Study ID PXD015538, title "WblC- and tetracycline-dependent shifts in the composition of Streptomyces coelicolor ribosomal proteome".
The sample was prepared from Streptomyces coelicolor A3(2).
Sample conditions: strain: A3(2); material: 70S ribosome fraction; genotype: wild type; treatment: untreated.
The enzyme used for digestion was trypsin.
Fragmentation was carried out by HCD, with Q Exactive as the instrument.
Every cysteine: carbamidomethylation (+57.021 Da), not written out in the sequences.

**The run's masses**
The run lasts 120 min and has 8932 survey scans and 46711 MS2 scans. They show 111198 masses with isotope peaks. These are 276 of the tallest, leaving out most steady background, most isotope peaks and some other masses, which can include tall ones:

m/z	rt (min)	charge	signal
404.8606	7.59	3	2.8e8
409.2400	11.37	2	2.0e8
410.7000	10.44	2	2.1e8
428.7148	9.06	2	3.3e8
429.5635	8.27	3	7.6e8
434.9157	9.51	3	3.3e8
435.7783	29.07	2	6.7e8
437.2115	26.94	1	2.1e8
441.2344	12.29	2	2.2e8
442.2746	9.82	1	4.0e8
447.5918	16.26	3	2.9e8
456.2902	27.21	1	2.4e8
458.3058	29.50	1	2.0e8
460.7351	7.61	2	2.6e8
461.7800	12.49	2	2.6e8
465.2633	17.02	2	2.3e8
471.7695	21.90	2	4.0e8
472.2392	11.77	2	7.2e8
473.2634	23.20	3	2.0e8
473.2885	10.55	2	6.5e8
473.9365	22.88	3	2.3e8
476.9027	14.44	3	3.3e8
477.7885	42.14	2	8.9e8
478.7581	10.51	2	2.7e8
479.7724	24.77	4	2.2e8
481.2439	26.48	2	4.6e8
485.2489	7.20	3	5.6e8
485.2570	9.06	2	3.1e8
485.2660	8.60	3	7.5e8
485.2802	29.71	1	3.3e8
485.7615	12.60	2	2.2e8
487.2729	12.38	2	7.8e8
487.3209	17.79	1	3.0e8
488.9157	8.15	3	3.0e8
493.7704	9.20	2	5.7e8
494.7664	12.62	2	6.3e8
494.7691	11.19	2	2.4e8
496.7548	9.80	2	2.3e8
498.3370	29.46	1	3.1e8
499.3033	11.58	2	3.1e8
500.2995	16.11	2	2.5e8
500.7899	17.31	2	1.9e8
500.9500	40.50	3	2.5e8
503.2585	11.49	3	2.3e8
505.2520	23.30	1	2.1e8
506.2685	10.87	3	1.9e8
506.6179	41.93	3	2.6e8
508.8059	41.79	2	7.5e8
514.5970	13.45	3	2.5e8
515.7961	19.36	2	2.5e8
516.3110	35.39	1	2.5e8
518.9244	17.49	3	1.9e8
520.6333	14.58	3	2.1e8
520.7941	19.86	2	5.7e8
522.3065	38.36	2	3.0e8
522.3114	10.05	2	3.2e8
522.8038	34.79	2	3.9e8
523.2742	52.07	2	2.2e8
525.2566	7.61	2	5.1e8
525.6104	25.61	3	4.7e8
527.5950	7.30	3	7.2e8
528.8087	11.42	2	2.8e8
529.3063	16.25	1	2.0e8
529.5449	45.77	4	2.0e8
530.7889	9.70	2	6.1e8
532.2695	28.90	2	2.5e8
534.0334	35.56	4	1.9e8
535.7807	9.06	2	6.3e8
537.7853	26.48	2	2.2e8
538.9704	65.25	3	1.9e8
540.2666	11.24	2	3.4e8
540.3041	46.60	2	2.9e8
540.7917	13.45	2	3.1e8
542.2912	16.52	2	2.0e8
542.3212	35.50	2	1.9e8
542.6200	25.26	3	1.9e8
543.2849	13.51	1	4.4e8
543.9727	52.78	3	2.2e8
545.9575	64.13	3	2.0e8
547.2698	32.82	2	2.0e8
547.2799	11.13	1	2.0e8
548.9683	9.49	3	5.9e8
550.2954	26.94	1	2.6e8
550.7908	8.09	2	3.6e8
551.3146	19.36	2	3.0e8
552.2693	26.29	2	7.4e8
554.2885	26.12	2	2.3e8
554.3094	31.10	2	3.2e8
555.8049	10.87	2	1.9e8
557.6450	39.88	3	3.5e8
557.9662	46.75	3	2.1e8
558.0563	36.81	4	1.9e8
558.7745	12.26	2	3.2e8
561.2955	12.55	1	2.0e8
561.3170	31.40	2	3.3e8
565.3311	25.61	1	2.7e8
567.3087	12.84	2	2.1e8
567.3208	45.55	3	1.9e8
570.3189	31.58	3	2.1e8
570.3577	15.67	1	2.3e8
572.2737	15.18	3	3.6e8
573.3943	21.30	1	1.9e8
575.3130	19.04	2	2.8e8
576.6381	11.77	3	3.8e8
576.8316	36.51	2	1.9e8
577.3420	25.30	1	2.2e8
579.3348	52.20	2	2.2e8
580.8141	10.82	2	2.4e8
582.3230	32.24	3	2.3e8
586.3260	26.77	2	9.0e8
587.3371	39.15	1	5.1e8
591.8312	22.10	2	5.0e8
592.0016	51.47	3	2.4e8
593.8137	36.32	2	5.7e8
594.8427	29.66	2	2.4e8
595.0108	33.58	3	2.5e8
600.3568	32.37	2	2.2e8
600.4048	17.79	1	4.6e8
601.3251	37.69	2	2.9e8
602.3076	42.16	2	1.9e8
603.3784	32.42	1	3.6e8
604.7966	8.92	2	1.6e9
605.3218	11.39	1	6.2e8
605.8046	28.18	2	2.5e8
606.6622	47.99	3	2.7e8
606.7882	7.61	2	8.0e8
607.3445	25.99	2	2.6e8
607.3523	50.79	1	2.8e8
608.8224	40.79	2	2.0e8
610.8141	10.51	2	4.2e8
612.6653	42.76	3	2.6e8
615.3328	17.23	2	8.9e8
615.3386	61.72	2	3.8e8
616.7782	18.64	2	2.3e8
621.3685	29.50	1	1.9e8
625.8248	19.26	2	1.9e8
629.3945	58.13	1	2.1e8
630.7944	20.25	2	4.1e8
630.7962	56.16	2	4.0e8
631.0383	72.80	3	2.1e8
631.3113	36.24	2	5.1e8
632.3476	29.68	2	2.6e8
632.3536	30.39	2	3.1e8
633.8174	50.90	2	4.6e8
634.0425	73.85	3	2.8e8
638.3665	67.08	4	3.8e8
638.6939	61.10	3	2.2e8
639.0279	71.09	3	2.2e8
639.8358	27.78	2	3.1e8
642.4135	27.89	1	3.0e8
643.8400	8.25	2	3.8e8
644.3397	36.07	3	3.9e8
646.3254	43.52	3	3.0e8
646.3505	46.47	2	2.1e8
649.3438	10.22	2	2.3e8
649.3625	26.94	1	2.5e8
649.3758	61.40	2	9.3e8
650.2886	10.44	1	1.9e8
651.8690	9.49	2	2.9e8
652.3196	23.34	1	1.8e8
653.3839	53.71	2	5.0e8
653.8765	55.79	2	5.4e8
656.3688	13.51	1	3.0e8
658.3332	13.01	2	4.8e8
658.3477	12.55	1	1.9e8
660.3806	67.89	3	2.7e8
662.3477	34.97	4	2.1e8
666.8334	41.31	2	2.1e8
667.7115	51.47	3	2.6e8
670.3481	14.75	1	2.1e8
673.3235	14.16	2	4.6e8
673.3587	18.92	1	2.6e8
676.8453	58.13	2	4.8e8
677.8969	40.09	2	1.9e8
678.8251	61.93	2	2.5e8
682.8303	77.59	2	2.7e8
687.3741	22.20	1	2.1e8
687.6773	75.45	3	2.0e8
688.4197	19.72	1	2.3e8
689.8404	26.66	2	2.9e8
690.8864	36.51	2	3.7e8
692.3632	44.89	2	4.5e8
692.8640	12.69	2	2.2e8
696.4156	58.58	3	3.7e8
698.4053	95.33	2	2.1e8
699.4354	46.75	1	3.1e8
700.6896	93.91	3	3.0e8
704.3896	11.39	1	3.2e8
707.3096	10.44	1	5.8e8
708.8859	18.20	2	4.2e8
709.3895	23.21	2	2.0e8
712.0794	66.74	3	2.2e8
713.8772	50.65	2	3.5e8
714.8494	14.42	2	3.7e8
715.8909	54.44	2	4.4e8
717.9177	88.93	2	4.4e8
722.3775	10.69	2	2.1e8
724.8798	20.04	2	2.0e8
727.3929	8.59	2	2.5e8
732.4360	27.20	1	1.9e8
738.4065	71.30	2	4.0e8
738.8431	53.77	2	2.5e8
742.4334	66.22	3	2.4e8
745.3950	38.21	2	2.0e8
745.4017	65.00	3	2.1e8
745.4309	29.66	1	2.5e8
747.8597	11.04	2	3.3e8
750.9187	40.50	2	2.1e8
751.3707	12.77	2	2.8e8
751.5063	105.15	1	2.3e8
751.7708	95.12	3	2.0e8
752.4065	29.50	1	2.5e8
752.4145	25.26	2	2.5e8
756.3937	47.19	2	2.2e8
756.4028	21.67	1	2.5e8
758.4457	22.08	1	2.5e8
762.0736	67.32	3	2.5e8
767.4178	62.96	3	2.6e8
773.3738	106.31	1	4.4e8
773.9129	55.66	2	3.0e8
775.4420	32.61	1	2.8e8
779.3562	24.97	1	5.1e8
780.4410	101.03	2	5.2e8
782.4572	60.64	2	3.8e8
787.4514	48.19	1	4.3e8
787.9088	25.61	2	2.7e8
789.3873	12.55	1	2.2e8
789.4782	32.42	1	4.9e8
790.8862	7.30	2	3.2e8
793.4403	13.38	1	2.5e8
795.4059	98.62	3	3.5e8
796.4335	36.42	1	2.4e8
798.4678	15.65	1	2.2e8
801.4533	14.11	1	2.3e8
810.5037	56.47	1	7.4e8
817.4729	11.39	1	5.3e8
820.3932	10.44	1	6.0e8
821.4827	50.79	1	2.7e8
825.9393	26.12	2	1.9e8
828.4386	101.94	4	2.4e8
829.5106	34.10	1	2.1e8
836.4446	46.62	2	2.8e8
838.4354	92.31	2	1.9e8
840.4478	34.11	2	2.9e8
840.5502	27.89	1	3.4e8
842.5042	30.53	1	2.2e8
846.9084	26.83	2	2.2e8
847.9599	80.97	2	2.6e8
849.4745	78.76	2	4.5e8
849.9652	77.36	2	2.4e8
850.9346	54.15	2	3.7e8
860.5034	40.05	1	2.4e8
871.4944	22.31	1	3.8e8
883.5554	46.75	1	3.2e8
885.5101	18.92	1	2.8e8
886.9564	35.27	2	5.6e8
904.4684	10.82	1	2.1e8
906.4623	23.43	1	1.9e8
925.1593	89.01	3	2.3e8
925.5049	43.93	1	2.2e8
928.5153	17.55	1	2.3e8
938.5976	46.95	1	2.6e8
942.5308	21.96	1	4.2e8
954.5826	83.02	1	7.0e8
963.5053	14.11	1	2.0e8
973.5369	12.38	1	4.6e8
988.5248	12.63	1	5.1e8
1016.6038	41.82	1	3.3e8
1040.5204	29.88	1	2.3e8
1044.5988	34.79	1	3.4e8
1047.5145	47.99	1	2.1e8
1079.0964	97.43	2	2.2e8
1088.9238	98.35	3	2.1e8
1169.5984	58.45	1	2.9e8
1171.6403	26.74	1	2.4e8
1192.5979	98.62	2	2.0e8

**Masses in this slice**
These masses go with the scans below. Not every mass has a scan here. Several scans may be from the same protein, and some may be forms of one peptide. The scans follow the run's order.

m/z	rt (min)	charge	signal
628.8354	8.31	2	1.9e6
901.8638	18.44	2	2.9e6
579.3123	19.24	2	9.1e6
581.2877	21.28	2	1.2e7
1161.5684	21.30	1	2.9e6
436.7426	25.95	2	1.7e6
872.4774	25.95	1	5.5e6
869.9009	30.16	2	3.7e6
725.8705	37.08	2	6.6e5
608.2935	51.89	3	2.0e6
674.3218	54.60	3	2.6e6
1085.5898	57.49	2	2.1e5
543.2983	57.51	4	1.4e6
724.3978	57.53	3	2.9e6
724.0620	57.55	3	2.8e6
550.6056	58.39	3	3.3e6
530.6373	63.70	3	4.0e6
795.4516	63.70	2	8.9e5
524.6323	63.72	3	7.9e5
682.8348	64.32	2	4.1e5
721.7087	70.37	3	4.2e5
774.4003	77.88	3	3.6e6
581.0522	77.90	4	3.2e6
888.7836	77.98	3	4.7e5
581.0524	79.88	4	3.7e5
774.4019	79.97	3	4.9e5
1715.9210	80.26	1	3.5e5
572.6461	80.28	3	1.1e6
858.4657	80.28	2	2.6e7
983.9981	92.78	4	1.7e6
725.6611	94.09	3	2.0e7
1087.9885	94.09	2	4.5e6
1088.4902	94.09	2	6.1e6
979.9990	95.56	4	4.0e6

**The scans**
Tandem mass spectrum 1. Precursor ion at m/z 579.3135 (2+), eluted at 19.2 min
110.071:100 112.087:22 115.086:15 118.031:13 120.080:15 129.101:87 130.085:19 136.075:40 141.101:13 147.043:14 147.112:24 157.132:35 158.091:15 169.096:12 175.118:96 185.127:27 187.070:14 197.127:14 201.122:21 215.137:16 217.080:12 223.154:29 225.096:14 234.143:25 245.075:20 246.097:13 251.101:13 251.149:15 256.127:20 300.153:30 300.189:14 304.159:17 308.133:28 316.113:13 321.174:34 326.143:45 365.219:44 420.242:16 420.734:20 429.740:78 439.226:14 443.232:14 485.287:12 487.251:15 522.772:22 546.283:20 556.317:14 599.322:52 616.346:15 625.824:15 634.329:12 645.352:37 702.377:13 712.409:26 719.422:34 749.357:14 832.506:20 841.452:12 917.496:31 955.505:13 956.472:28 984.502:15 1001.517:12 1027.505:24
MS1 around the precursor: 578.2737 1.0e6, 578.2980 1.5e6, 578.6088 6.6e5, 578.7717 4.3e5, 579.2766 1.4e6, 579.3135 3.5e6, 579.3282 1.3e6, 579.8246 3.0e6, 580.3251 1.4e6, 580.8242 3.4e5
Leading candidate: IADELGVRER
P(correct): 99%
Source protein: Transcriptional accessory protein (SCO6743, Q9X7P9)
Fragment ions: 175.118 -> y1 +R, 304.159 -> y2 +E, 616.346 -> y5 +GVR, 365.219 -> y6++ +L, 429.740 -> y7++ +E, 487.251 -> y8++ +D, 522.772 -> y9++ +A, 185.127 -> b2 +IA, 300.153 -> b3 +D, 158.091 -> y1-NH3, 443.232 -> y3-NH3, 599.322 -> y5-NH3, 712.409 -> y6-NH3, 841.452 -> y7-NH3, 420.734 -> y7-H2O++, 956.472 -> y8-NH3, 1027.505 -> y9-NH3, 157.132 -> a2, 316.113 -> int ADE, 112.087 -> imm R-NH3
Probably co-isolated: TSHITVVVSSK [z=2] - 147.112 -> y1, 234.143 -> y2, 321.174 -> y3, 326.143 -> b3, 420.242 -> y4, 439.226 -> b4, 719.422 -> y7, 832.506 -> y8

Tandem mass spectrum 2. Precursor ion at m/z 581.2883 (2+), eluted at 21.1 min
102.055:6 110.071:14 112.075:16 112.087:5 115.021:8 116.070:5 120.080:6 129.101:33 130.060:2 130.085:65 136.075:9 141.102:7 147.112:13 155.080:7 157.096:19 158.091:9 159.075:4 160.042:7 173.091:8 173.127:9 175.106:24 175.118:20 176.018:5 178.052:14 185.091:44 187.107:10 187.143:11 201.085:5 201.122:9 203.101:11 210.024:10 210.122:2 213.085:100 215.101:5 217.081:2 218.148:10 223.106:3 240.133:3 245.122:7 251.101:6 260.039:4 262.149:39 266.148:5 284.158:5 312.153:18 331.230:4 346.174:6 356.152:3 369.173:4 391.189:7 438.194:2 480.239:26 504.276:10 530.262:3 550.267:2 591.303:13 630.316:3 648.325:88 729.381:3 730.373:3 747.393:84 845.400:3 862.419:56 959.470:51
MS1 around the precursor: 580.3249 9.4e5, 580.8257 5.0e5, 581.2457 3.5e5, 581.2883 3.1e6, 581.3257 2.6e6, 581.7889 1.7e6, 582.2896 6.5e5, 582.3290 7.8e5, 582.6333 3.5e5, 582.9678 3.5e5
Leading candidate: TTPDVGSIESR
P(correct): 99%
Source protein: Transcriptional accessory protein (SCO6743, Q9X7P9)
Fragment ions: 175.118 -> y1 +R, 262.149 -> y2 +S, 391.189 -> y3 +E, 504.276 -> y4 +I, 591.303 -> y5 +S, 648.325 -> y6 +G, 747.393 -> y7 +V, 862.419 -> y8 +D, 959.470 -> y9 +P, 480.239 -> y9++, 203.101 -> b2 +TT, 158.091 -> y1-NH3, 245.122 -> y2-NH3, 630.316 -> y6-H2O, 729.381 -> y7-H2O, 730.373 -> y7-NH3, 845.400 -> y8-NH3, 185.091 -> b2-H2O, 175.106 -> a2, 129.101 -> int VG-CO, 157.096 -> int VG, 173.127 -> int SI-CO, 187.107 -> int DV-CO, 201.122 -> int SI, 213.085 -> int PD, 215.101 -> int DV, 217.081 -> int ES, 312.153 -> int PDV, 369.173 -> int PDVG, 102.055 -> imm E, 112.087 -> imm R-NH3

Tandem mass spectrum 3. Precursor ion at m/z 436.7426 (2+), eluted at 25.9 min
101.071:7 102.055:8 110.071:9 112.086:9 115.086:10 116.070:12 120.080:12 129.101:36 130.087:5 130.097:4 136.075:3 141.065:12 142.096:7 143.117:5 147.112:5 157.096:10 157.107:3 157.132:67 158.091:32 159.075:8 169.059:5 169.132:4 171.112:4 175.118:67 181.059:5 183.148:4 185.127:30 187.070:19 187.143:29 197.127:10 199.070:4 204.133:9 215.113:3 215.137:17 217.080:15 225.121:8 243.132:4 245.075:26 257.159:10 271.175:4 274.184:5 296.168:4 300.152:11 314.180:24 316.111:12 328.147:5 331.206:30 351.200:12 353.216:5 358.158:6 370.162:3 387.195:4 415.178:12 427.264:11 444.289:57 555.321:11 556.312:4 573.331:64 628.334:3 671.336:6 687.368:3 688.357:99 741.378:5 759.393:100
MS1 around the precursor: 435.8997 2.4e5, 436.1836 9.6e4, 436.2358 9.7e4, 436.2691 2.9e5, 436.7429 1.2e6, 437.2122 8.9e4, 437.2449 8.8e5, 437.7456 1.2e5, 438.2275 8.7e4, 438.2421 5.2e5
Compared with scan 1, this peptide measures about 285.14 Da lighter. The peaks in common include that scan's b2, b3 and y1. Moved by the same mass: scan 1's y5 to 331.206 (y3 here).
Leading candidate: IADELGVR
P(correct): 99%
Source protein: Transcriptional accessory protein (SCO6743, Q9X7P9)
Fragment ions: 175.118 -> y1 +R, 274.184 -> y2 +V, 331.206 -> y3 +G, 444.289 -> y4 +L, 573.331 -> y5 +E, 688.357 -> y6 +D, 759.393 -> y7 +A, 185.127 -> b2 +IA, 300.152 -> b3 +D, 157.107 -> y1-H2O, 158.091 -> y1-NH3, 257.159 -> y2-NH3, 314.180 -> y3-NH3, 427.264 -> y4-NH3, 555.321 -> y5-H2O, 671.336 -> y6-NH3, 741.378 -> y7-H2O, 157.132 -> a2, 129.101 -> int GV-CO, 143.117 -> int LG-CO, 157.096 -> int GV, 159.075 -> int AD-CO, 171.112 -> int LG, 187.070 -> int AD, 215.137 -> int EL-CO, 217.080 -> int DE-CO, 225.121 -> int EL-H2O, 243.132 -> int EL, 245.075 -> int DE, 316.111 -> int ADE, 358.158 -> int DEL, 415.178 -> int DELG, 102.055 -> imm E, 112.086 -> imm R-NH3

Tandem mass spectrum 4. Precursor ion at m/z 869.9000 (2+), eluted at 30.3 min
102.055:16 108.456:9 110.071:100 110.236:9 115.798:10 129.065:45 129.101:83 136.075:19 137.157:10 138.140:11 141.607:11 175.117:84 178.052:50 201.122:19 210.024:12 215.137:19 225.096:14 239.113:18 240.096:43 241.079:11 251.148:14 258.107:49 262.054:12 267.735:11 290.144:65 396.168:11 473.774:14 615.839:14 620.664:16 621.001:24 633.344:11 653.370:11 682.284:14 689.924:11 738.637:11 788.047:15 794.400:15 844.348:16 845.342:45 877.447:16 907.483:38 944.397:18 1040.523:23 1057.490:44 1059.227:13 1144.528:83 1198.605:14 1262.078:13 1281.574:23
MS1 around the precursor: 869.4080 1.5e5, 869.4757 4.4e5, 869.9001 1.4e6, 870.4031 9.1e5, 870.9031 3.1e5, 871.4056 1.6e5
Leading candidate: no confident match

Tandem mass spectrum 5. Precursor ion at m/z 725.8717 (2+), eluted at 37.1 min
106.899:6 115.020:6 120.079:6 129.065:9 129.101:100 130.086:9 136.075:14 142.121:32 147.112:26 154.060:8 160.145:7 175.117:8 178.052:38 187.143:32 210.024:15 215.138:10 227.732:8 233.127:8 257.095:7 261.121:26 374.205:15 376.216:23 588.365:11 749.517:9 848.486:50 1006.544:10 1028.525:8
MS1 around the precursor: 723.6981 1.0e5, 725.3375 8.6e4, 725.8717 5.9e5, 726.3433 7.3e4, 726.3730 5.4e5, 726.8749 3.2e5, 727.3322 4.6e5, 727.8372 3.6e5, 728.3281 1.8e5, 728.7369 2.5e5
Leading candidate: ITDDGTPYLVAGTK
P(correct): 90%
Source protein: Signal transduction histidine-protein kinase AfsQ2 (afsQ2, Q04943)
Fragment ions: 147.112 -> y1 +K, 376.216 -> y4 +AGT, 588.365 -> y6 +LV, 848.486 -> y8 +PY, 1006.544 -> y10 +GT, 215.138 -> b2 +IT, 129.101 -> y1-H2O, 130.086 -> y1-NH3, 187.143 -> a2, 374.205 -> int PYL, 136.075 -> imm Y

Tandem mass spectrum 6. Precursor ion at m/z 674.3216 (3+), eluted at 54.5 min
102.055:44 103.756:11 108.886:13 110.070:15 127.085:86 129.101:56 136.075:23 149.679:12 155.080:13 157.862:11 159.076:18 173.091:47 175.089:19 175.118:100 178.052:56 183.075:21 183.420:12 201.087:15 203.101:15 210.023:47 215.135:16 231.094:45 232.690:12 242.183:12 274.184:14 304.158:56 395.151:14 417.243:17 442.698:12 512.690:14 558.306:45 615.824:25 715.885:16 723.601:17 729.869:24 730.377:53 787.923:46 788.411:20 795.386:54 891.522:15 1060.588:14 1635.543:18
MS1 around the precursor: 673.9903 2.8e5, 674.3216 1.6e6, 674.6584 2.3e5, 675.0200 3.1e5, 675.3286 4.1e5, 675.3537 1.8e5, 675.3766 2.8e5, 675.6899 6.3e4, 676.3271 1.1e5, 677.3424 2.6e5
Leading candidate: EATEMLDDAQLRTLEER with an M+1 precursor
P(correct): 90%
Source protein: Transcriptional accessory protein (SCO6743, Q9X7P9)
Fragment ions: 175.118 -> y1 +R, 304.158 -> y2 +E, 558.306 -> y9++, 615.824 -> y10++ +D, 729.869 -> y12++ +LD, 795.386 -> y13++ +M, 201.087 -> b2 +EA, 183.075 -> b2-H2O, 102.055 -> a1, 173.091 -> a2, 730.377 -> y12++ M+1

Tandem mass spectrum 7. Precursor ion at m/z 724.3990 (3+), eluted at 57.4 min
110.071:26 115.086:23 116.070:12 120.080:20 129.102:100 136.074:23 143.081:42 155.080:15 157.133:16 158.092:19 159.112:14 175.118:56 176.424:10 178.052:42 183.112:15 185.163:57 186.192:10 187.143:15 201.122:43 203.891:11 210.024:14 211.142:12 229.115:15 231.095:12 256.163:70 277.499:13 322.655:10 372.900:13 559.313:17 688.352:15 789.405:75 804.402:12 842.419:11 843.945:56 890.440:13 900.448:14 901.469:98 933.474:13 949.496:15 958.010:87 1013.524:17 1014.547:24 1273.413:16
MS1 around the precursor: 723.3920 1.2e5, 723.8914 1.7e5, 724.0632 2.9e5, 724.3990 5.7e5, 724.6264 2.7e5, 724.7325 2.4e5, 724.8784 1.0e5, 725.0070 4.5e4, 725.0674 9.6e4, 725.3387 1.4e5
Leading candidate: AAILDSVREQGKLTEELAAR with an M+1 precursor
P(correct): 90%
Source protein: Transcriptional accessory protein (SCO6743, Q9X7P9)
Fragment ions: 175.118 -> y1 +R, 559.313 -> y5, 688.352 -> y6 +E, 789.405 -> y7 +T, 843.945 -> y15++, 901.469 -> y16++ +D, 958.010 -> y17++ +L, 1014.547 -> y18++ +I, 143.081 -> b2 +AA, 256.163 -> b3 +I, 158.092 -> y1-NH3, 949.496 -> y17-NH3++, 115.086 -> a2, 201.122 -> int LD-CO, 229.115 -> int LD, 231.095 -> int TE

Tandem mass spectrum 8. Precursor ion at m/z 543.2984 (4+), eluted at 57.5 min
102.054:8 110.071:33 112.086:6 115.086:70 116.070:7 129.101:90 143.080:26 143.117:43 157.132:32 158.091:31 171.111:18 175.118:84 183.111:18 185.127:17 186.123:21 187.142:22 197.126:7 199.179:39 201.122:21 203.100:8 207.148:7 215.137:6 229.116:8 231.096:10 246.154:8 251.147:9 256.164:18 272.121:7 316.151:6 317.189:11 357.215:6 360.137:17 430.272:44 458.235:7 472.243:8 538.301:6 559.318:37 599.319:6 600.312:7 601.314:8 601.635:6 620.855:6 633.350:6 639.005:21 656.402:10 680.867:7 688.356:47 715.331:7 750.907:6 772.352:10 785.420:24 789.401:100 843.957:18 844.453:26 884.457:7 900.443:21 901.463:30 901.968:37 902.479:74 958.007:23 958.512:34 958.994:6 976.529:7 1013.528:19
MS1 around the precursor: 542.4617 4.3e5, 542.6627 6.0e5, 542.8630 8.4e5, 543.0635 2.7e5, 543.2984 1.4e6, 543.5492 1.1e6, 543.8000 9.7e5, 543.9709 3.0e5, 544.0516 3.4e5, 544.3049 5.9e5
Leading candidate: AAILDSVREQGKLTEELAAR
P(correct): 99%
Source protein: Transcriptional accessory protein (SCO6743, Q9X7P9)
Fragment ions: 175.118 -> y1 +R, 246.154 -> y2 +A, 317.189 -> y3 +A, 430.272 -> y4 +L, 559.318 -> y5 +E, 688.356 -> y6 +E, 789.401 -> y7 +T, 902.479 -> y8 +L, 750.907 -> y13++, 843.957 -> y15++ +SV, 901.463 -> y16++ +D, 601.314 -> y16+++, 958.007 -> y17++ +L, 639.005 -> y17+++, 143.080 -> b2 +AA, 256.164 -> b3 +I, 158.091 -> y1-NH3, 599.319 -> y11-H2O++, 115.086 -> a2, 157.132 -> int AI-CO, 185.127 -> int AI, 186.123 -> int GK, 187.142 -> int LT-CO, 197.126 -> int LT-H2O, 201.122 -> int LD-CO, 203.100 -> int TE-CO, 215.137 -> int LT, 229.116 -> int LD, 231.096 -> int TE, 360.137 -> int TEE, 458.235 -> int DSVR, 102.054 -> imm E, 112.086 -> imm R-NH3, 844.453 -> y15++ M+1, 901.968 -> y16++ M+1, 958.512 -> y17++ M+1

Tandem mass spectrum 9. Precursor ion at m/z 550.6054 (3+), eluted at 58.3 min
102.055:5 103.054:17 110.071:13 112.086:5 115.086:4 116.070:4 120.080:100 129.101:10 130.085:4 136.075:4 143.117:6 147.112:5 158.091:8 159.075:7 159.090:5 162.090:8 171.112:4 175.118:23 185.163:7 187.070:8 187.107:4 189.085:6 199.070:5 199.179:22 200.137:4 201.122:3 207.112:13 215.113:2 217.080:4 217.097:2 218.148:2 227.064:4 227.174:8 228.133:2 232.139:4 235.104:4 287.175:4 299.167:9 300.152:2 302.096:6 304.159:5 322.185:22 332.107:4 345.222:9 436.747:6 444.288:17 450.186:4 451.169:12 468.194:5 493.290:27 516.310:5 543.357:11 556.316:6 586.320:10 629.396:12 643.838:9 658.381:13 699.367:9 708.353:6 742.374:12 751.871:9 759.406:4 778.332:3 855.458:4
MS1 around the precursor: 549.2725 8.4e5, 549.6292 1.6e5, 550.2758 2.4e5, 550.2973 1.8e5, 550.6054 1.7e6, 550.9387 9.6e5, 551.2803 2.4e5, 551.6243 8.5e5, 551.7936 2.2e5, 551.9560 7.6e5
Leading candidate: FSEDADLIGELRER
P(correct): 99%
Source protein: Transcriptional accessory protein (SCO6743, Q9X7P9)
Fragment ions: 175.118 -> y1 +R, 304.159 -> y2 +E, 287.175 -> y4++ +LR, 759.406 -> y6 +GE, 436.747 -> y7++ +I, 493.290 -> y8++ +L, 586.320 -> y10++ +AD, 643.838 -> y11++ +D, 708.353 -> y12++ +E, 751.871 -> y13++ +S, 235.104 -> b2 +FS, 158.091 -> y1-NH3, 556.316 -> y4-NH3, 742.374 -> y6-NH3, 855.458 -> y7-NH3, 217.097 -> b2-H2O, 207.112 -> a2, 143.117 -> int IG-CO, 159.075 -> int DA-CO, 171.112 -> int IG, 187.070 -> int DA, 189.085 -> int SE-CO, 199.070 -> int SE-H2O, 199.179 -> int LI-CO, 217.080 -> int SE, 227.174 -> int LI, 300.152 -> int ADL, 302.096 -> int DAD, 332.107 -> int SED, 102.055 -> imm E, 112.086 -> imm R-NH3, 120.080 -> imm F

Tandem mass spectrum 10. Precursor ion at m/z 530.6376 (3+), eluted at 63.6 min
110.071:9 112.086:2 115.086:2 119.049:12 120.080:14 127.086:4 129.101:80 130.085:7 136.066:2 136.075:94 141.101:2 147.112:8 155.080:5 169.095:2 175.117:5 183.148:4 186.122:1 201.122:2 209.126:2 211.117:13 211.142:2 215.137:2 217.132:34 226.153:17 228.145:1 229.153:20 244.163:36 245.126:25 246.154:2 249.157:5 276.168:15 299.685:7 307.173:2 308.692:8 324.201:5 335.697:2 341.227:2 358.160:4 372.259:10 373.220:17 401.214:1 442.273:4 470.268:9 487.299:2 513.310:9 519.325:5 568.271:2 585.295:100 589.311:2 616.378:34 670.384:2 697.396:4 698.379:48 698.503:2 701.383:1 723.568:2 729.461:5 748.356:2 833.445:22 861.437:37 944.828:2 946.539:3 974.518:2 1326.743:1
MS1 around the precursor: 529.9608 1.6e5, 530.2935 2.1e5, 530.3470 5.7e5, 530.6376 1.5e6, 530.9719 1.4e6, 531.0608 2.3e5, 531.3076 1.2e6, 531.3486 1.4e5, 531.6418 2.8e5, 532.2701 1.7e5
Leading candidate: ARLEDIYLPFKPK
P(correct): 99%
Source protein: Transcriptional accessory protein (SCO6743, Q9X7P9)
Fragment ions: 147.112 -> y1 +K, 244.163 -> y2 +P, 372.259 -> y3 +K, 519.325 -> y4 +F, 616.378 -> y5 +P, 308.692 -> y5++, 729.461 -> y6 +L, 228.145 -> b2 +AR, 341.227 -> b3 +L, 470.268 -> b4 +E, 585.295 -> b5 +D, 698.379 -> b6 +I, 861.437 -> b7 +Y, 974.518 -> b8 +L, 129.101 -> y1-H2O, 130.085 -> y1-NH3, 226.153 -> y2-H2O, 211.117 -> b2-NH3, 324.201 -> b3-NH3, 568.271 -> b5-NH3, 442.273 -> a4, 670.384 -> a6, 833.445 -> a7, 183.148 -> int LP-CO, 211.142 -> int LP, 217.132 -> int PF-CO, 245.126 -> int PF, 276.168 -> int FK, 358.160 -> int LED, 373.220 -> int PFK, 112.086 -> imm R-NH3, 120.080 -> imm F, 136.075 -> imm Y

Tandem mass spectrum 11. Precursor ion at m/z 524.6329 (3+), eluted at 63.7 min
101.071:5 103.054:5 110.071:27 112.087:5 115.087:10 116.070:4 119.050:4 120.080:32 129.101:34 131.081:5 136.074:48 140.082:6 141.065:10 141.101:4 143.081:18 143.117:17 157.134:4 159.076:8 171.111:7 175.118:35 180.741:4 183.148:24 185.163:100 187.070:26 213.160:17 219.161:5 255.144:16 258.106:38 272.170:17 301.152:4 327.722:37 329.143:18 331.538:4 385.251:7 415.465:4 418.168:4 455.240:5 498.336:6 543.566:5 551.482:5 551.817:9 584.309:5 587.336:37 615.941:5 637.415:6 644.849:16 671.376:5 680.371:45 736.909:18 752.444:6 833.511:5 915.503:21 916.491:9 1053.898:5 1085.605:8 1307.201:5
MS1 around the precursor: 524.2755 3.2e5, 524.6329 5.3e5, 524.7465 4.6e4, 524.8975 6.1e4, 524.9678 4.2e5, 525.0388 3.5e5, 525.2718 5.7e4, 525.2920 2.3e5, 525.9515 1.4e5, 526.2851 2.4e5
Leading candidate: VIADAAVYDRLLPR
P(correct): 99%
Source protein: Aldehyde dehydrogenase (SCO5679, Q9KYT6)
Fragment ions: 175.118 -> y1 +R, 272.170 -> y2 +P, 385.251 -> y3 +L, 498.336 -> y4 +L, 327.722 -> y5++ +R, 551.817 -> y9++, 587.336 -> y10++ +A, 644.849 -> y11++ +D, 680.371 -> y12++ +A, 736.909 -> y13++ +I, 213.160 -> b2 +VI, 255.144 -> y2-NH3, 637.415 -> y5-NH3, 915.503 -> y7-NH3, 1085.605 -> y9-NH3, 185.163 -> a2, 115.087 -> int AA-CO, 143.081 -> int AA, 143.117 -> int AV-CO, 159.076 -> int AD-CO, 171.111 -> int AV, 187.070 -> int AD, 258.106 -> int ADA, 329.143 -> int ADAA, 112.087 -> imm R-NH3, 136.074 -> imm Y

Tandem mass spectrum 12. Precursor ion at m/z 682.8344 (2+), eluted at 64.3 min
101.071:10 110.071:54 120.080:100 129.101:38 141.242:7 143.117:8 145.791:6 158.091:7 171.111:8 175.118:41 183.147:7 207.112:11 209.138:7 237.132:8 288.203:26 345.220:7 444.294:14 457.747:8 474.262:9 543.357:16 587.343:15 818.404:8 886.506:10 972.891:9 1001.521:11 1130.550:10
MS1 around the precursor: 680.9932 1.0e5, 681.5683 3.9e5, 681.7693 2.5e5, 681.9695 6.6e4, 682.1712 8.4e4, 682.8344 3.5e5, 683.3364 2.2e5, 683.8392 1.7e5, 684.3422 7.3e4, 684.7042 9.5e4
Leading candidate: FSEDADLIGELR
P(correct): 99%
Source protein: Transcriptional accessory protein (SCO6743, Q9X7P9)
Fragment ions: 175.118 -> y1 +R, 288.203 -> y2 +L, 474.262 -> y4 +GE, 587.343 -> y5 +I, 886.506 -> y8 +ADL, 1001.521 -> y9 +D, 1130.550 -> y10 +E, 158.091 -> y1-NH3, 207.112 -> a2, 143.117 -> int IG-CO, 171.111 -> int IG, 120.080 -> imm F

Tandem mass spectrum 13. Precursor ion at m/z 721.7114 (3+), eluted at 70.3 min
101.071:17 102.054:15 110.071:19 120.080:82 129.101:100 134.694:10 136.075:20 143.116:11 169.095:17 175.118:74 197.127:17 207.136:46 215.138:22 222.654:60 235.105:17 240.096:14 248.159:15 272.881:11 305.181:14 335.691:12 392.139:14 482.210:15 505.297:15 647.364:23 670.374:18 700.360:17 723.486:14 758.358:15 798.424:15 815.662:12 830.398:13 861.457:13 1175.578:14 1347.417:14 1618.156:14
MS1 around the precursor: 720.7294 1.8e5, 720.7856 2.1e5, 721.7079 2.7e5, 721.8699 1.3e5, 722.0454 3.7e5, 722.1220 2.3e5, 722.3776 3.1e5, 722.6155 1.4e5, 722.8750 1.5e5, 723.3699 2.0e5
Leading candidate: no confident match

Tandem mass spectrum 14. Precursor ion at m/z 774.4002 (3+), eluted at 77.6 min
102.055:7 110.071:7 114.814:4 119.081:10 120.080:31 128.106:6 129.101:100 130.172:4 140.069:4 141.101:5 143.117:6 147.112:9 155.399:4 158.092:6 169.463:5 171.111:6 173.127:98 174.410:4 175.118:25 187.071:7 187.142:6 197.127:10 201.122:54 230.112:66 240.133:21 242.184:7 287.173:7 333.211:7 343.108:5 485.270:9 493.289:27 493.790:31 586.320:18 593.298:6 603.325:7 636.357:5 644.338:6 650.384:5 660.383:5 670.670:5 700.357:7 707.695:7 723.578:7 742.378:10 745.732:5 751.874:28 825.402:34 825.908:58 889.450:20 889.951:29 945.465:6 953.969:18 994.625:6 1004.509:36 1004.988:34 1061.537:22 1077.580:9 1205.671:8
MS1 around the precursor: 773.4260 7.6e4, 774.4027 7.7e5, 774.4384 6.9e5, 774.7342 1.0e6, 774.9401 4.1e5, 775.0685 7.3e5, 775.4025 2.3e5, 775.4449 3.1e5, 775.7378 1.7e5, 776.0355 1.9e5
Compared with scan 9, the neutral mass is about 671.38 Da heavier. Shared peaks include scan 9's y1, y4++, y8++, y10++ and y13++.
Leading candidate: SILTEKFSEDADLIGELRER
P(correct): 99%
Source protein: Transcriptional accessory protein (SCO6743, Q9X7P9)
Fragment ions: 175.118 -> y1 +R, 287.173 -> y4++ +LRE, 493.289 -> y8++, 586.320 -> y10++ +AD, 751.874 -> y13++ +SED, 825.402 -> y14++ +F, 889.450 -> y15++ +K, 953.969 -> y16++ +E, 707.695 -> y18+++ +LT, 201.122 -> b2 +SI, 158.092 -> y1-NH3, 742.378 -> y6-NH3, 945.465 -> y16-NH3++, 173.127 -> a2, 143.117 -> int IG-CO, 171.111 -> int IG, 187.071 -> int DA, 102.055 -> imm E, 120.080 -> imm F, 493.790 -> y8++ M+1, 825.908 -> y14++ M+1, 889.951 -> y15++ M+1
Probably co-isolated: TQIKEAVQAVFSVK [z=2] - 147.112 -> y1, 230.112 -> b2, 333.211 -> y3, 650.384 -> y6, 1077.580 -> y10, 1205.671 -> y11

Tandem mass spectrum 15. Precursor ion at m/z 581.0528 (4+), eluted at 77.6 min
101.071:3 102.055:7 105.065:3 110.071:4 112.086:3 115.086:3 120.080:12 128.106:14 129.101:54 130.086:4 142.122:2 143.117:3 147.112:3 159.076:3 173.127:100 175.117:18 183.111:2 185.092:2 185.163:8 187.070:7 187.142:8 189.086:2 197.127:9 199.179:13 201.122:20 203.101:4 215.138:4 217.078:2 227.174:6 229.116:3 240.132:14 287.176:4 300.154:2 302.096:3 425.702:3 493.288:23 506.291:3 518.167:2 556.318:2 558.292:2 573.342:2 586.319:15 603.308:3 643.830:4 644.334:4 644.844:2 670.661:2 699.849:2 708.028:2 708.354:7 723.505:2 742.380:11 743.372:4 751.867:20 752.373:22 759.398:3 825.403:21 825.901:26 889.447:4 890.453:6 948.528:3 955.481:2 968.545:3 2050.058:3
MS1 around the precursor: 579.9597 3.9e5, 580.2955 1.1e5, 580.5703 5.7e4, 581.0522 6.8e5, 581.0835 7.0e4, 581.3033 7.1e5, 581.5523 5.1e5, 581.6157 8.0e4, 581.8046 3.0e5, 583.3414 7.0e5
Same neutral mass as scan 14, at another charge and at about the same time. Recurring here: scan 14's b2, y1, y4++, y8++, y10++, y13++, y14++ and y15++.
Leading candidate: SILTEKFSEDADLIGELRER
P(correct): 99%
Source protein: Transcriptional accessory protein (SCO6743, Q9X7P9)
Fragment ions: 175.117 -> y1 +R, 573.342 -> y4 +LRE, 287.176 -> y4++, 759.398 -> y6 +GE, 493.288 -> y8++ +LI, 586.319 -> y10++ +AD, 643.830 -> y11++ +D, 708.354 -> y12++ +E, 751.867 -> y13++ +S, 825.403 -> y14++ +F, 889.447 -> y15++ +K, 201.122 -> b2 +SI, 556.318 -> y4-NH3, 742.380 -> y6-NH3, 968.545 -> y8-NH3, 183.111 -> b2-H2O, 173.127 -> a2, 159.076 -> int DA-CO, 187.070 -> int DA, 187.142 -> int LT-CO, 189.086 -> int SE-CO, 197.127 -> int LT-H2O, 199.179 -> int IL-CO, 215.138 -> int LT, 217.078 -> int SE, 227.174 -> int IL, 229.116 -> int DL, 300.154 -> int ADL, 302.096 -> int DAD, 102.055 -> imm E, 112.086 -> imm R-NH3, 120.080 -> imm F, 644.334 -> y11++ M+1, 752.373 -> y13++ M+1, 825.901 -> y14++ M+1

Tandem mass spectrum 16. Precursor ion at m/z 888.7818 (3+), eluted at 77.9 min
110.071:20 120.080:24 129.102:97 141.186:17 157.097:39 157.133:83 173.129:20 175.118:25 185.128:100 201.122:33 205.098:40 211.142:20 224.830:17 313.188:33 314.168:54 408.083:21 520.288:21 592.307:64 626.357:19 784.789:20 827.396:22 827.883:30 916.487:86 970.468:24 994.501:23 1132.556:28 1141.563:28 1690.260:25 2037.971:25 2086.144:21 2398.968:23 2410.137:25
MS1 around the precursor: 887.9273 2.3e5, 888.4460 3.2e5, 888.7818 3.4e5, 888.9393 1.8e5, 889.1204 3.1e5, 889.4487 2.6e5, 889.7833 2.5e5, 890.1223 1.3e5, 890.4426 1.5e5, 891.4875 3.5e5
Leading candidate: ALEVGGVVIGDIPSYRADQMPYGGAK with an M+1 precursor
P(correct): 50%
Alternatives: ALEVGGVVIGDIPSYRADQ(deam)MPYGGAK, probability 10%
Source protein: Aldehyde dehydrogenase (SCO5679, Q9KYT6), if the peptide is right
Fragment ions, taking the likeliest candidate: 592.307 -> y6, 827.396 -> y15++, 2037.971 -> y19, 185.128 -> b2 +AL, 314.168 -> b3 +E, 626.357 -> b7, 129.102 -> y1-H2O, 201.122 -> y2-NH3, 157.133 -> a2, 313.188 -> int VGGV

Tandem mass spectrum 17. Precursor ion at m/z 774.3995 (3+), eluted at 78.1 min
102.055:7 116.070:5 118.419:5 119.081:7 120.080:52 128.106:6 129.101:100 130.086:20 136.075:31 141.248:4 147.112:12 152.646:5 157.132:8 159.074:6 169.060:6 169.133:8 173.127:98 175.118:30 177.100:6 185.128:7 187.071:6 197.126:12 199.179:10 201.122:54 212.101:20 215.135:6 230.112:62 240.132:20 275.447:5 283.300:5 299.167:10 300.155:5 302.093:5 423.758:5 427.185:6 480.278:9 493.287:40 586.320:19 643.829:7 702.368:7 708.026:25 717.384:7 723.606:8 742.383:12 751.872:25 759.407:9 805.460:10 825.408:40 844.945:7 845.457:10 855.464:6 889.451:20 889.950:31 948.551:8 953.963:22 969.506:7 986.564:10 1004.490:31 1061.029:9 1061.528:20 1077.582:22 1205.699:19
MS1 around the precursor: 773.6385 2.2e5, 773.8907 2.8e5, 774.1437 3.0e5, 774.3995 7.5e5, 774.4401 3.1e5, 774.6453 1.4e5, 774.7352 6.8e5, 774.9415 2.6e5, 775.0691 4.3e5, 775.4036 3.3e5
The same precursor as scan 14. Recurring here: that scan's b2, y1, y8++, y10++, y13++, y14++, y15++ and y16++.
Leading candidate: SILTEKFSEDADLIGELRER
P(correct): 99%
Source protein: Transcriptional accessory protein (SCO6743, Q9X7P9)
Fragment ions: 175.118 -> y1 +R, 759.407 -> y6, 493.287 -> y8++ +LI, 586.320 -> y10++ +AD, 643.829 -> y11++ +D, 751.872 -> y13++ +SE, 825.408 -> y14++ +F, 889.451 -> y15++ +K, 953.963 -> y16++ +E, 1004.490 -> y17++ +T, 1061.029 -> y18++ +L, 201.122 -> b2 +SI, 742.383 -> y6-NH3, 855.464 -> y7-NH3, 173.127 -> a2, 159.074 -> int DA-CO, 187.071 -> int DA, 197.126 -> int LT-H2O, 215.135 -> int LT, 300.155 -> int ADL, 102.055 -> imm E, 120.080 -> imm F, 889.950 -> y15++ M+1, 1061.528 -> y18++ M+1

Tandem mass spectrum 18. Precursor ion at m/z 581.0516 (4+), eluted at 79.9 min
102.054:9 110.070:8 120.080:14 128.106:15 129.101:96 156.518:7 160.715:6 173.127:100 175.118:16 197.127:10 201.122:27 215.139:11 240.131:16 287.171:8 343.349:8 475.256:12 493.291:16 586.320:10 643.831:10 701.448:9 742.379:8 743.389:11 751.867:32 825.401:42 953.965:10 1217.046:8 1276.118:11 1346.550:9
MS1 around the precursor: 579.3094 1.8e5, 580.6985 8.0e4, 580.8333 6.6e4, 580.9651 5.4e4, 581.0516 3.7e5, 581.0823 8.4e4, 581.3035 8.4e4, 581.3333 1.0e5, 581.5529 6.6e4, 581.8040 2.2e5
Same neutral mass as scan 17, in a different charge state, but 2 min later. Shared peaks include scan 17's b2, y1, y8++, y10++, y11++, y13++, y14++ and y16++.
Leading candidate: SILTEKFSEDADLIGELRER
P(correct): 90%
Source protein: Transcriptional accessory protein (SCO6743, Q9X7P9)
Fragment ions: 175.118 -> y1 +R, 287.171 -> y4++ +LRE, 493.291 -> y8++, 586.320 -> y10++ +AD, 643.831 -> y11++ +D, 751.867 -> y13++ +SE, 825.401 -> y14++ +F, 953.965 -> y16++ +EK, 201.122 -> b2 +SI, 742.379 -> y6-NH3, 173.127 -> a2, 197.127 -> int LT-H2O, 215.139 -> int LT, 102.054 -> imm E, 120.080 -> imm F

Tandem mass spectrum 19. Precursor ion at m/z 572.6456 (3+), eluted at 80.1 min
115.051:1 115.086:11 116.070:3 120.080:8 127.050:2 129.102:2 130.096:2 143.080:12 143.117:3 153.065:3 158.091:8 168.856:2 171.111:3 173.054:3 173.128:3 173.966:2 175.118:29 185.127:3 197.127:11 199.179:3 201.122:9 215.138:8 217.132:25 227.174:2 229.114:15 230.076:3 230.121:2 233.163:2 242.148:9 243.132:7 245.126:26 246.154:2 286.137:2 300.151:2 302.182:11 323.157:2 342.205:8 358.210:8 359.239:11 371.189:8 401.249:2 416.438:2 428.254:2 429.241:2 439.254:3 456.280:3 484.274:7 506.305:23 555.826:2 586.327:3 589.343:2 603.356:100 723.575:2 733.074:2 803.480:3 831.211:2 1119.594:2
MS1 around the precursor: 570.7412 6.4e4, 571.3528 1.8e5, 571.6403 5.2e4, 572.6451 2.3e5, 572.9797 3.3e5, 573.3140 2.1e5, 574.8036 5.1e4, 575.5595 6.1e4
Leading candidate: AAVELLDGGSTVPFIAR
P(correct): 99%
Source protein: Transcriptional accessory protein (SCO6743, Q9X7P9)
Fragment ions: 175.118 -> y1 +R, 246.154 -> y2 +A, 359.239 -> y3 +I, 506.305 -> y4 +F, 603.356 -> y5 +P, 302.182 -> y5++, 803.480 -> y7 +TV, 143.080 -> b2 +AA, 242.148 -> b3 +V, 371.189 -> b4 +E, 484.274 -> b5 +L, 158.091 -> y1-NH3, 586.327 -> y5-NH3, 115.086 -> a2, 456.280 -> a5, 115.051 -> int GG, 143.117 -> int AV-CO, 171.111 -> int AV, 173.054 -> int DG, 173.128 -> int TV-CO, 185.127 -> int IA, 197.127 -> int VP, 199.179 -> int LL-CO, 201.122 -> int TV, 215.138 -> int EL-CO, 217.132 -> int PF-CO, 227.174 -> int LL, 230.076 -> int DGG, 243.132 -> int EL, 245.126 -> int PF, 286.137 -> int LDG, 300.151 -> int AVE, 358.210 -> int PFI, 120.080 -> imm F

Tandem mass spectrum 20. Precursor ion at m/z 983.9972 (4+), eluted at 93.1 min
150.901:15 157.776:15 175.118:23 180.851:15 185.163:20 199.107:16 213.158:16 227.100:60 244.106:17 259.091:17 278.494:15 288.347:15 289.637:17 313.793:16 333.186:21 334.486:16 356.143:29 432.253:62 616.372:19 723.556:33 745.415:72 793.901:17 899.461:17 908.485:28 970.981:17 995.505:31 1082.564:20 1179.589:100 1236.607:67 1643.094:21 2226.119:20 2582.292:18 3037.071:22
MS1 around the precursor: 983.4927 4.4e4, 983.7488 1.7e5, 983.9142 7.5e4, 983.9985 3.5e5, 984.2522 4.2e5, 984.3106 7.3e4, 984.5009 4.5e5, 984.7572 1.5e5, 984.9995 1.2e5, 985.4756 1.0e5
Leading candidate: VLAM(ox)LRGEKEDVLDLVLEPEEATEGPSSYEAIVASR with an M+1 precursor
P(correct): 85%
Source protein: Transcriptional accessory protein (SCO6743, Q9X7P9)
Fragment ions: 175.118 -> y1 +R, 333.186 -> y3 +AS, 432.253 -> y4 +V, 616.372 -> y6 +AI, 745.415 -> y7 +E, 908.485 -> y8 +Y, 995.505 -> y9 +S, 1179.589 -> y11 +PS, 1236.607 -> y12 +G, 213.158 -> b2 +VL, 899.461 -> b24+++, 185.163 -> a2, 199.107 -> int EP-CO, 227.100 -> int EP, 259.091 -> int EE, 356.143 -> int EPE

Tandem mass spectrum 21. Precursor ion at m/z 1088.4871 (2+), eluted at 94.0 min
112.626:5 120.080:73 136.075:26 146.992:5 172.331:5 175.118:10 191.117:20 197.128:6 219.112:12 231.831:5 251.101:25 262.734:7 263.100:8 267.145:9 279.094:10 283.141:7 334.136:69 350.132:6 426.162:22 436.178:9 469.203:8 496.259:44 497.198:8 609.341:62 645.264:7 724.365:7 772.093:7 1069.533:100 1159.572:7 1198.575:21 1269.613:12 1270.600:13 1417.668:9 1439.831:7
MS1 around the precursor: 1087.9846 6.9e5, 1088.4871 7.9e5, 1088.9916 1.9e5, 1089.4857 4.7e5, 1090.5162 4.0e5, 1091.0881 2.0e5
Leading candidate: FADYFDFAEPFTDLPSHR with an M+1 precursor
P(correct): 99%
Source protein: Transcriptional accessory protein (SCO6743, Q9X7P9)
Fragment ions: 175.118 -> y1 +R, 496.259 -> y4 +PSH, 609.341 -> y5 +L, 724.365 -> y6 +D, 1069.533 -> y9 +PFT, 1198.575 -> y10 +E, 1269.613 -> y11 +A, 219.112 -> b2 +FA, 334.136 -> b3 +D, 497.198 -> b4 +Y, 191.117 -> a2, 469.203 -> a4, 251.101 -> int DY-CO, 263.100 -> int FD, 279.094 -> int DY, 350.132 -> int ADY, 426.162 -> int DYF, 120.080 -> imm F, 136.075 -> imm Y

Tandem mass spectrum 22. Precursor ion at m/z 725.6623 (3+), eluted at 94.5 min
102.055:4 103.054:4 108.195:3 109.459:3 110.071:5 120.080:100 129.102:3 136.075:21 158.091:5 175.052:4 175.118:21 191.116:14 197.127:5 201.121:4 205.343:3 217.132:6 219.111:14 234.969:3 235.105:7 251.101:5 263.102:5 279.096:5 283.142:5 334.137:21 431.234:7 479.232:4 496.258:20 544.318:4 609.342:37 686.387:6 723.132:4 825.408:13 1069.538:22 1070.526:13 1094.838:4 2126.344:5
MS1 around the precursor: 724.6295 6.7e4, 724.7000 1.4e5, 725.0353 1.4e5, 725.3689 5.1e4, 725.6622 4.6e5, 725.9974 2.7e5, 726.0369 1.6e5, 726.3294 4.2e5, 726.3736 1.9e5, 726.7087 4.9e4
Leading candidate: FADYFDFAEPFTDLPSHR
P(correct): 90%
Source protein: Transcriptional accessory protein (SCO6743, Q9X7P9)
Fragment ions: 175.118 -> y1 +R, 496.258 -> y4 +PSH, 609.342 -> y5 +L, 825.408 -> y7 +TD, 1069.538 -> y9 +PF, 219.111 -> b2 +FA, 334.137 -> b3 +D, 158.091 -> y1-NH3, 479.232 -> y4-NH3, 191.116 -> a2, 235.105 -> int FD-CO, 251.101 -> int DY-CO, 263.102 -> int FD, 279.096 -> int DY, 102.055 -> imm E, 110.071 -> imm H, 120.080 -> imm F, 136.075 -> imm Y

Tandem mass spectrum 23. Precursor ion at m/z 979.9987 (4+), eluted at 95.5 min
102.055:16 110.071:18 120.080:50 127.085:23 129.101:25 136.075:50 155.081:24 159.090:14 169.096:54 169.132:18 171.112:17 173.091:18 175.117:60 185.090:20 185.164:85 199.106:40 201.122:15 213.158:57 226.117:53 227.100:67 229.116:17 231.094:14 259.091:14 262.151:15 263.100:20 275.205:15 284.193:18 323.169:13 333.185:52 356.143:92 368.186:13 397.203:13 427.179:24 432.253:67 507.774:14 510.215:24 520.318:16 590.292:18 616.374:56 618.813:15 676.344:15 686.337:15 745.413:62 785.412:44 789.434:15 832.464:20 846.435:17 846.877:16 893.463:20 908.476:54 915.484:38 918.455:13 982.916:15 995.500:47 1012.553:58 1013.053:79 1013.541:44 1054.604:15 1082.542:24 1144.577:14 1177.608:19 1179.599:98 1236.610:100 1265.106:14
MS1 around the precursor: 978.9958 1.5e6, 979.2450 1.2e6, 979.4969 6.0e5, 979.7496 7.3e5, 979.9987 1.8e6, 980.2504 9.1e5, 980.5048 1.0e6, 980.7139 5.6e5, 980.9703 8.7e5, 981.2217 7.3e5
Leading candidate: VLAMLRGEKEDVLDLVLEPEEATEGPSSYEAIVASR with an M+1 precursor
P(correct): 90%
Source protein: Transcriptional accessory protein (SCO6743, Q9X7P9)
Fragment ions: 175.117 -> y1 +R, 262.151 -> y2 +S, 333.185 -> y3 +A, 432.253 -> y4 +V, 616.374 -> y6 +AI, 745.413 -> y7 +E, 908.476 -> y8 +Y, 995.500 -> y9 +S, 1082.542 -> y10 +S, 1179.599 -> y11 +P, 590.292 -> y11++, 1236.610 -> y12 +G, 618.813 -> y12++, 213.158 -> b2 +VL, 284.193 -> b3 +A, 785.412 -> b14++, 1012.553 -> b18++, 185.164 -> a2, 127.085 -> int GP-CO, 155.081 -> int GP, 171.112 -> int VA, 173.091 -> int AT, 185.090 -> int PS, 199.106 -> int EP-CO, 201.122 -> int LD-CO, 227.100 -> int EP, 229.116 -> int LD, 231.094 -> int TE, 259.091 -> int EE, 356.143 -> int EPE, 427.179 -> int PEEA, 102.055 -> imm E, 136.075 -> imm Y, 1013.053 -> b18++ M+1

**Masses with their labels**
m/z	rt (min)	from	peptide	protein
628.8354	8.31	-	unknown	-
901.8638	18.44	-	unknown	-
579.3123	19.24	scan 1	IADELGVRER	Transcriptional accessory protein (Q9X7P9)
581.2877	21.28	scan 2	TTPDVGSIESR	Transcriptional accessory protein (Q9X7P9)
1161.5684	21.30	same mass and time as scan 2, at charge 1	TTPDVGSIESR	Transcriptional accessory protein (Q9X7P9)
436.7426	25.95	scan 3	IADELGVR	Transcriptional accessory protein (Q9X7P9)
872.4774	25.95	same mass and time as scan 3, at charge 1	IADELGVR	Transcriptional accessory protein (Q9X7P9)
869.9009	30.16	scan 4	unknown	-
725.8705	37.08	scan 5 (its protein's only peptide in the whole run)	ITDDGTPYLVAGTK	afsQ2 (rests on one peptide)
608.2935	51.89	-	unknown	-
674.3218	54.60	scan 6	EATEMLDDAQLRTLEER with an M+1 precursor	Transcriptional accessory protein (Q9X7P9)
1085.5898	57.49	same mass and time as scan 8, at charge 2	AAILDSVREQGKLTEELAAR	Transcriptional accessory protein (Q9X7P9)
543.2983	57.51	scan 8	AAILDSVREQGKLTEELAAR	Transcriptional accessory protein (Q9X7P9)
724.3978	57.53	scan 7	AAILDSVREQGKLTEELAAR with an M+1 precursor	Transcriptional accessory protein (Q9X7P9)
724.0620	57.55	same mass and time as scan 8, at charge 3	AAILDSVREQGKLTEELAAR	Transcriptional accessory protein (Q9X7P9)
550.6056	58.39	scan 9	FSEDADLIGELRER	Transcriptional accessory protein (Q9X7P9)
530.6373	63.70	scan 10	ARLEDIYLPFKPK	Transcriptional accessory protein (Q9X7P9)
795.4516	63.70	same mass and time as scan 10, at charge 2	ARLEDIYLPFKPK	Transcriptional accessory protein (Q9X7P9)
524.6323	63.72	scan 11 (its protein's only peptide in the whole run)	VIADAAVYDRLLPR	Aldehyde dehydrogenase (Q9KYT6) (rests on one peptide)
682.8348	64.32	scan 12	FSEDADLIGELR	Transcriptional accessory protein (Q9X7P9)
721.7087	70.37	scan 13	unknown	-
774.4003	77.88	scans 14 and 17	SILTEKFSEDADLIGELRER	Transcriptional accessory protein (Q9X7P9)
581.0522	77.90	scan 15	SILTEKFSEDADLIGELRER	Transcriptional accessory protein (Q9X7P9)
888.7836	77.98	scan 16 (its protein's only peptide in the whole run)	ALEVGGVVIGDIPSYRADQMPYGGAK with an M+1 precursor (uncertain)	Aldehyde dehydrogenase (Q9KYT6), if the peptide is right (rests on one peptide)
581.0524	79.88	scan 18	SILTEKFSEDADLIGELRER	Transcriptional accessory protein (Q9X7P9)
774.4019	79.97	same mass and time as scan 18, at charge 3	SILTEKFSEDADLIGELRER	Transcriptional accessory protein (Q9X7P9)
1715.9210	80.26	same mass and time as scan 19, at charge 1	AAVELLDGGSTVPFIAR	Transcriptional accessory protein (Q9X7P9)
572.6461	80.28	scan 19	AAVELLDGGSTVPFIAR	Transcriptional accessory protein (Q9X7P9)
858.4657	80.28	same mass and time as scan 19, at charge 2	AAVELLDGGSTVPFIAR	Transcriptional accessory protein (Q9X7P9)
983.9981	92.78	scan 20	VLAM(ox)LRGEKEDVLDLVLEPEEATEGPSSYEAIVASR with an M+1 precursor	Transcriptional accessory protein (Q9X7P9)
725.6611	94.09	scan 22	FADYFDFAEPFTDLPSHR	Transcriptional accessory protein (Q9X7P9)
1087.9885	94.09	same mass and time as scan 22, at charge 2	FADYFDFAEPFTDLPSHR	Transcriptional accessory protein (Q9X7P9)
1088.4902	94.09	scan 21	FADYFDFAEPFTDLPSHR with an M+1 precursor	Transcriptional accessory protein (Q9X7P9)
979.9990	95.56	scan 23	VLAMLRGEKEDVLDLVLEPEEATEGPSSYEAIVASR with an M+1 precursor	Transcriptional accessory protein (Q9X7P9)

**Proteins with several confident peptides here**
- Scans 1, 2, 3, 6, 7, 8, 9, 10, 12, 14, 15, 17, 18, 19, 20, 21, 22 and 23: 12 peptides of Transcriptional accessory protein (SCO6743, Q9X7P9). These scans cover residues 2-22, 26-42, 46-62, 74-93, 101-113, 167-186 and 208-261 of its 780 residues.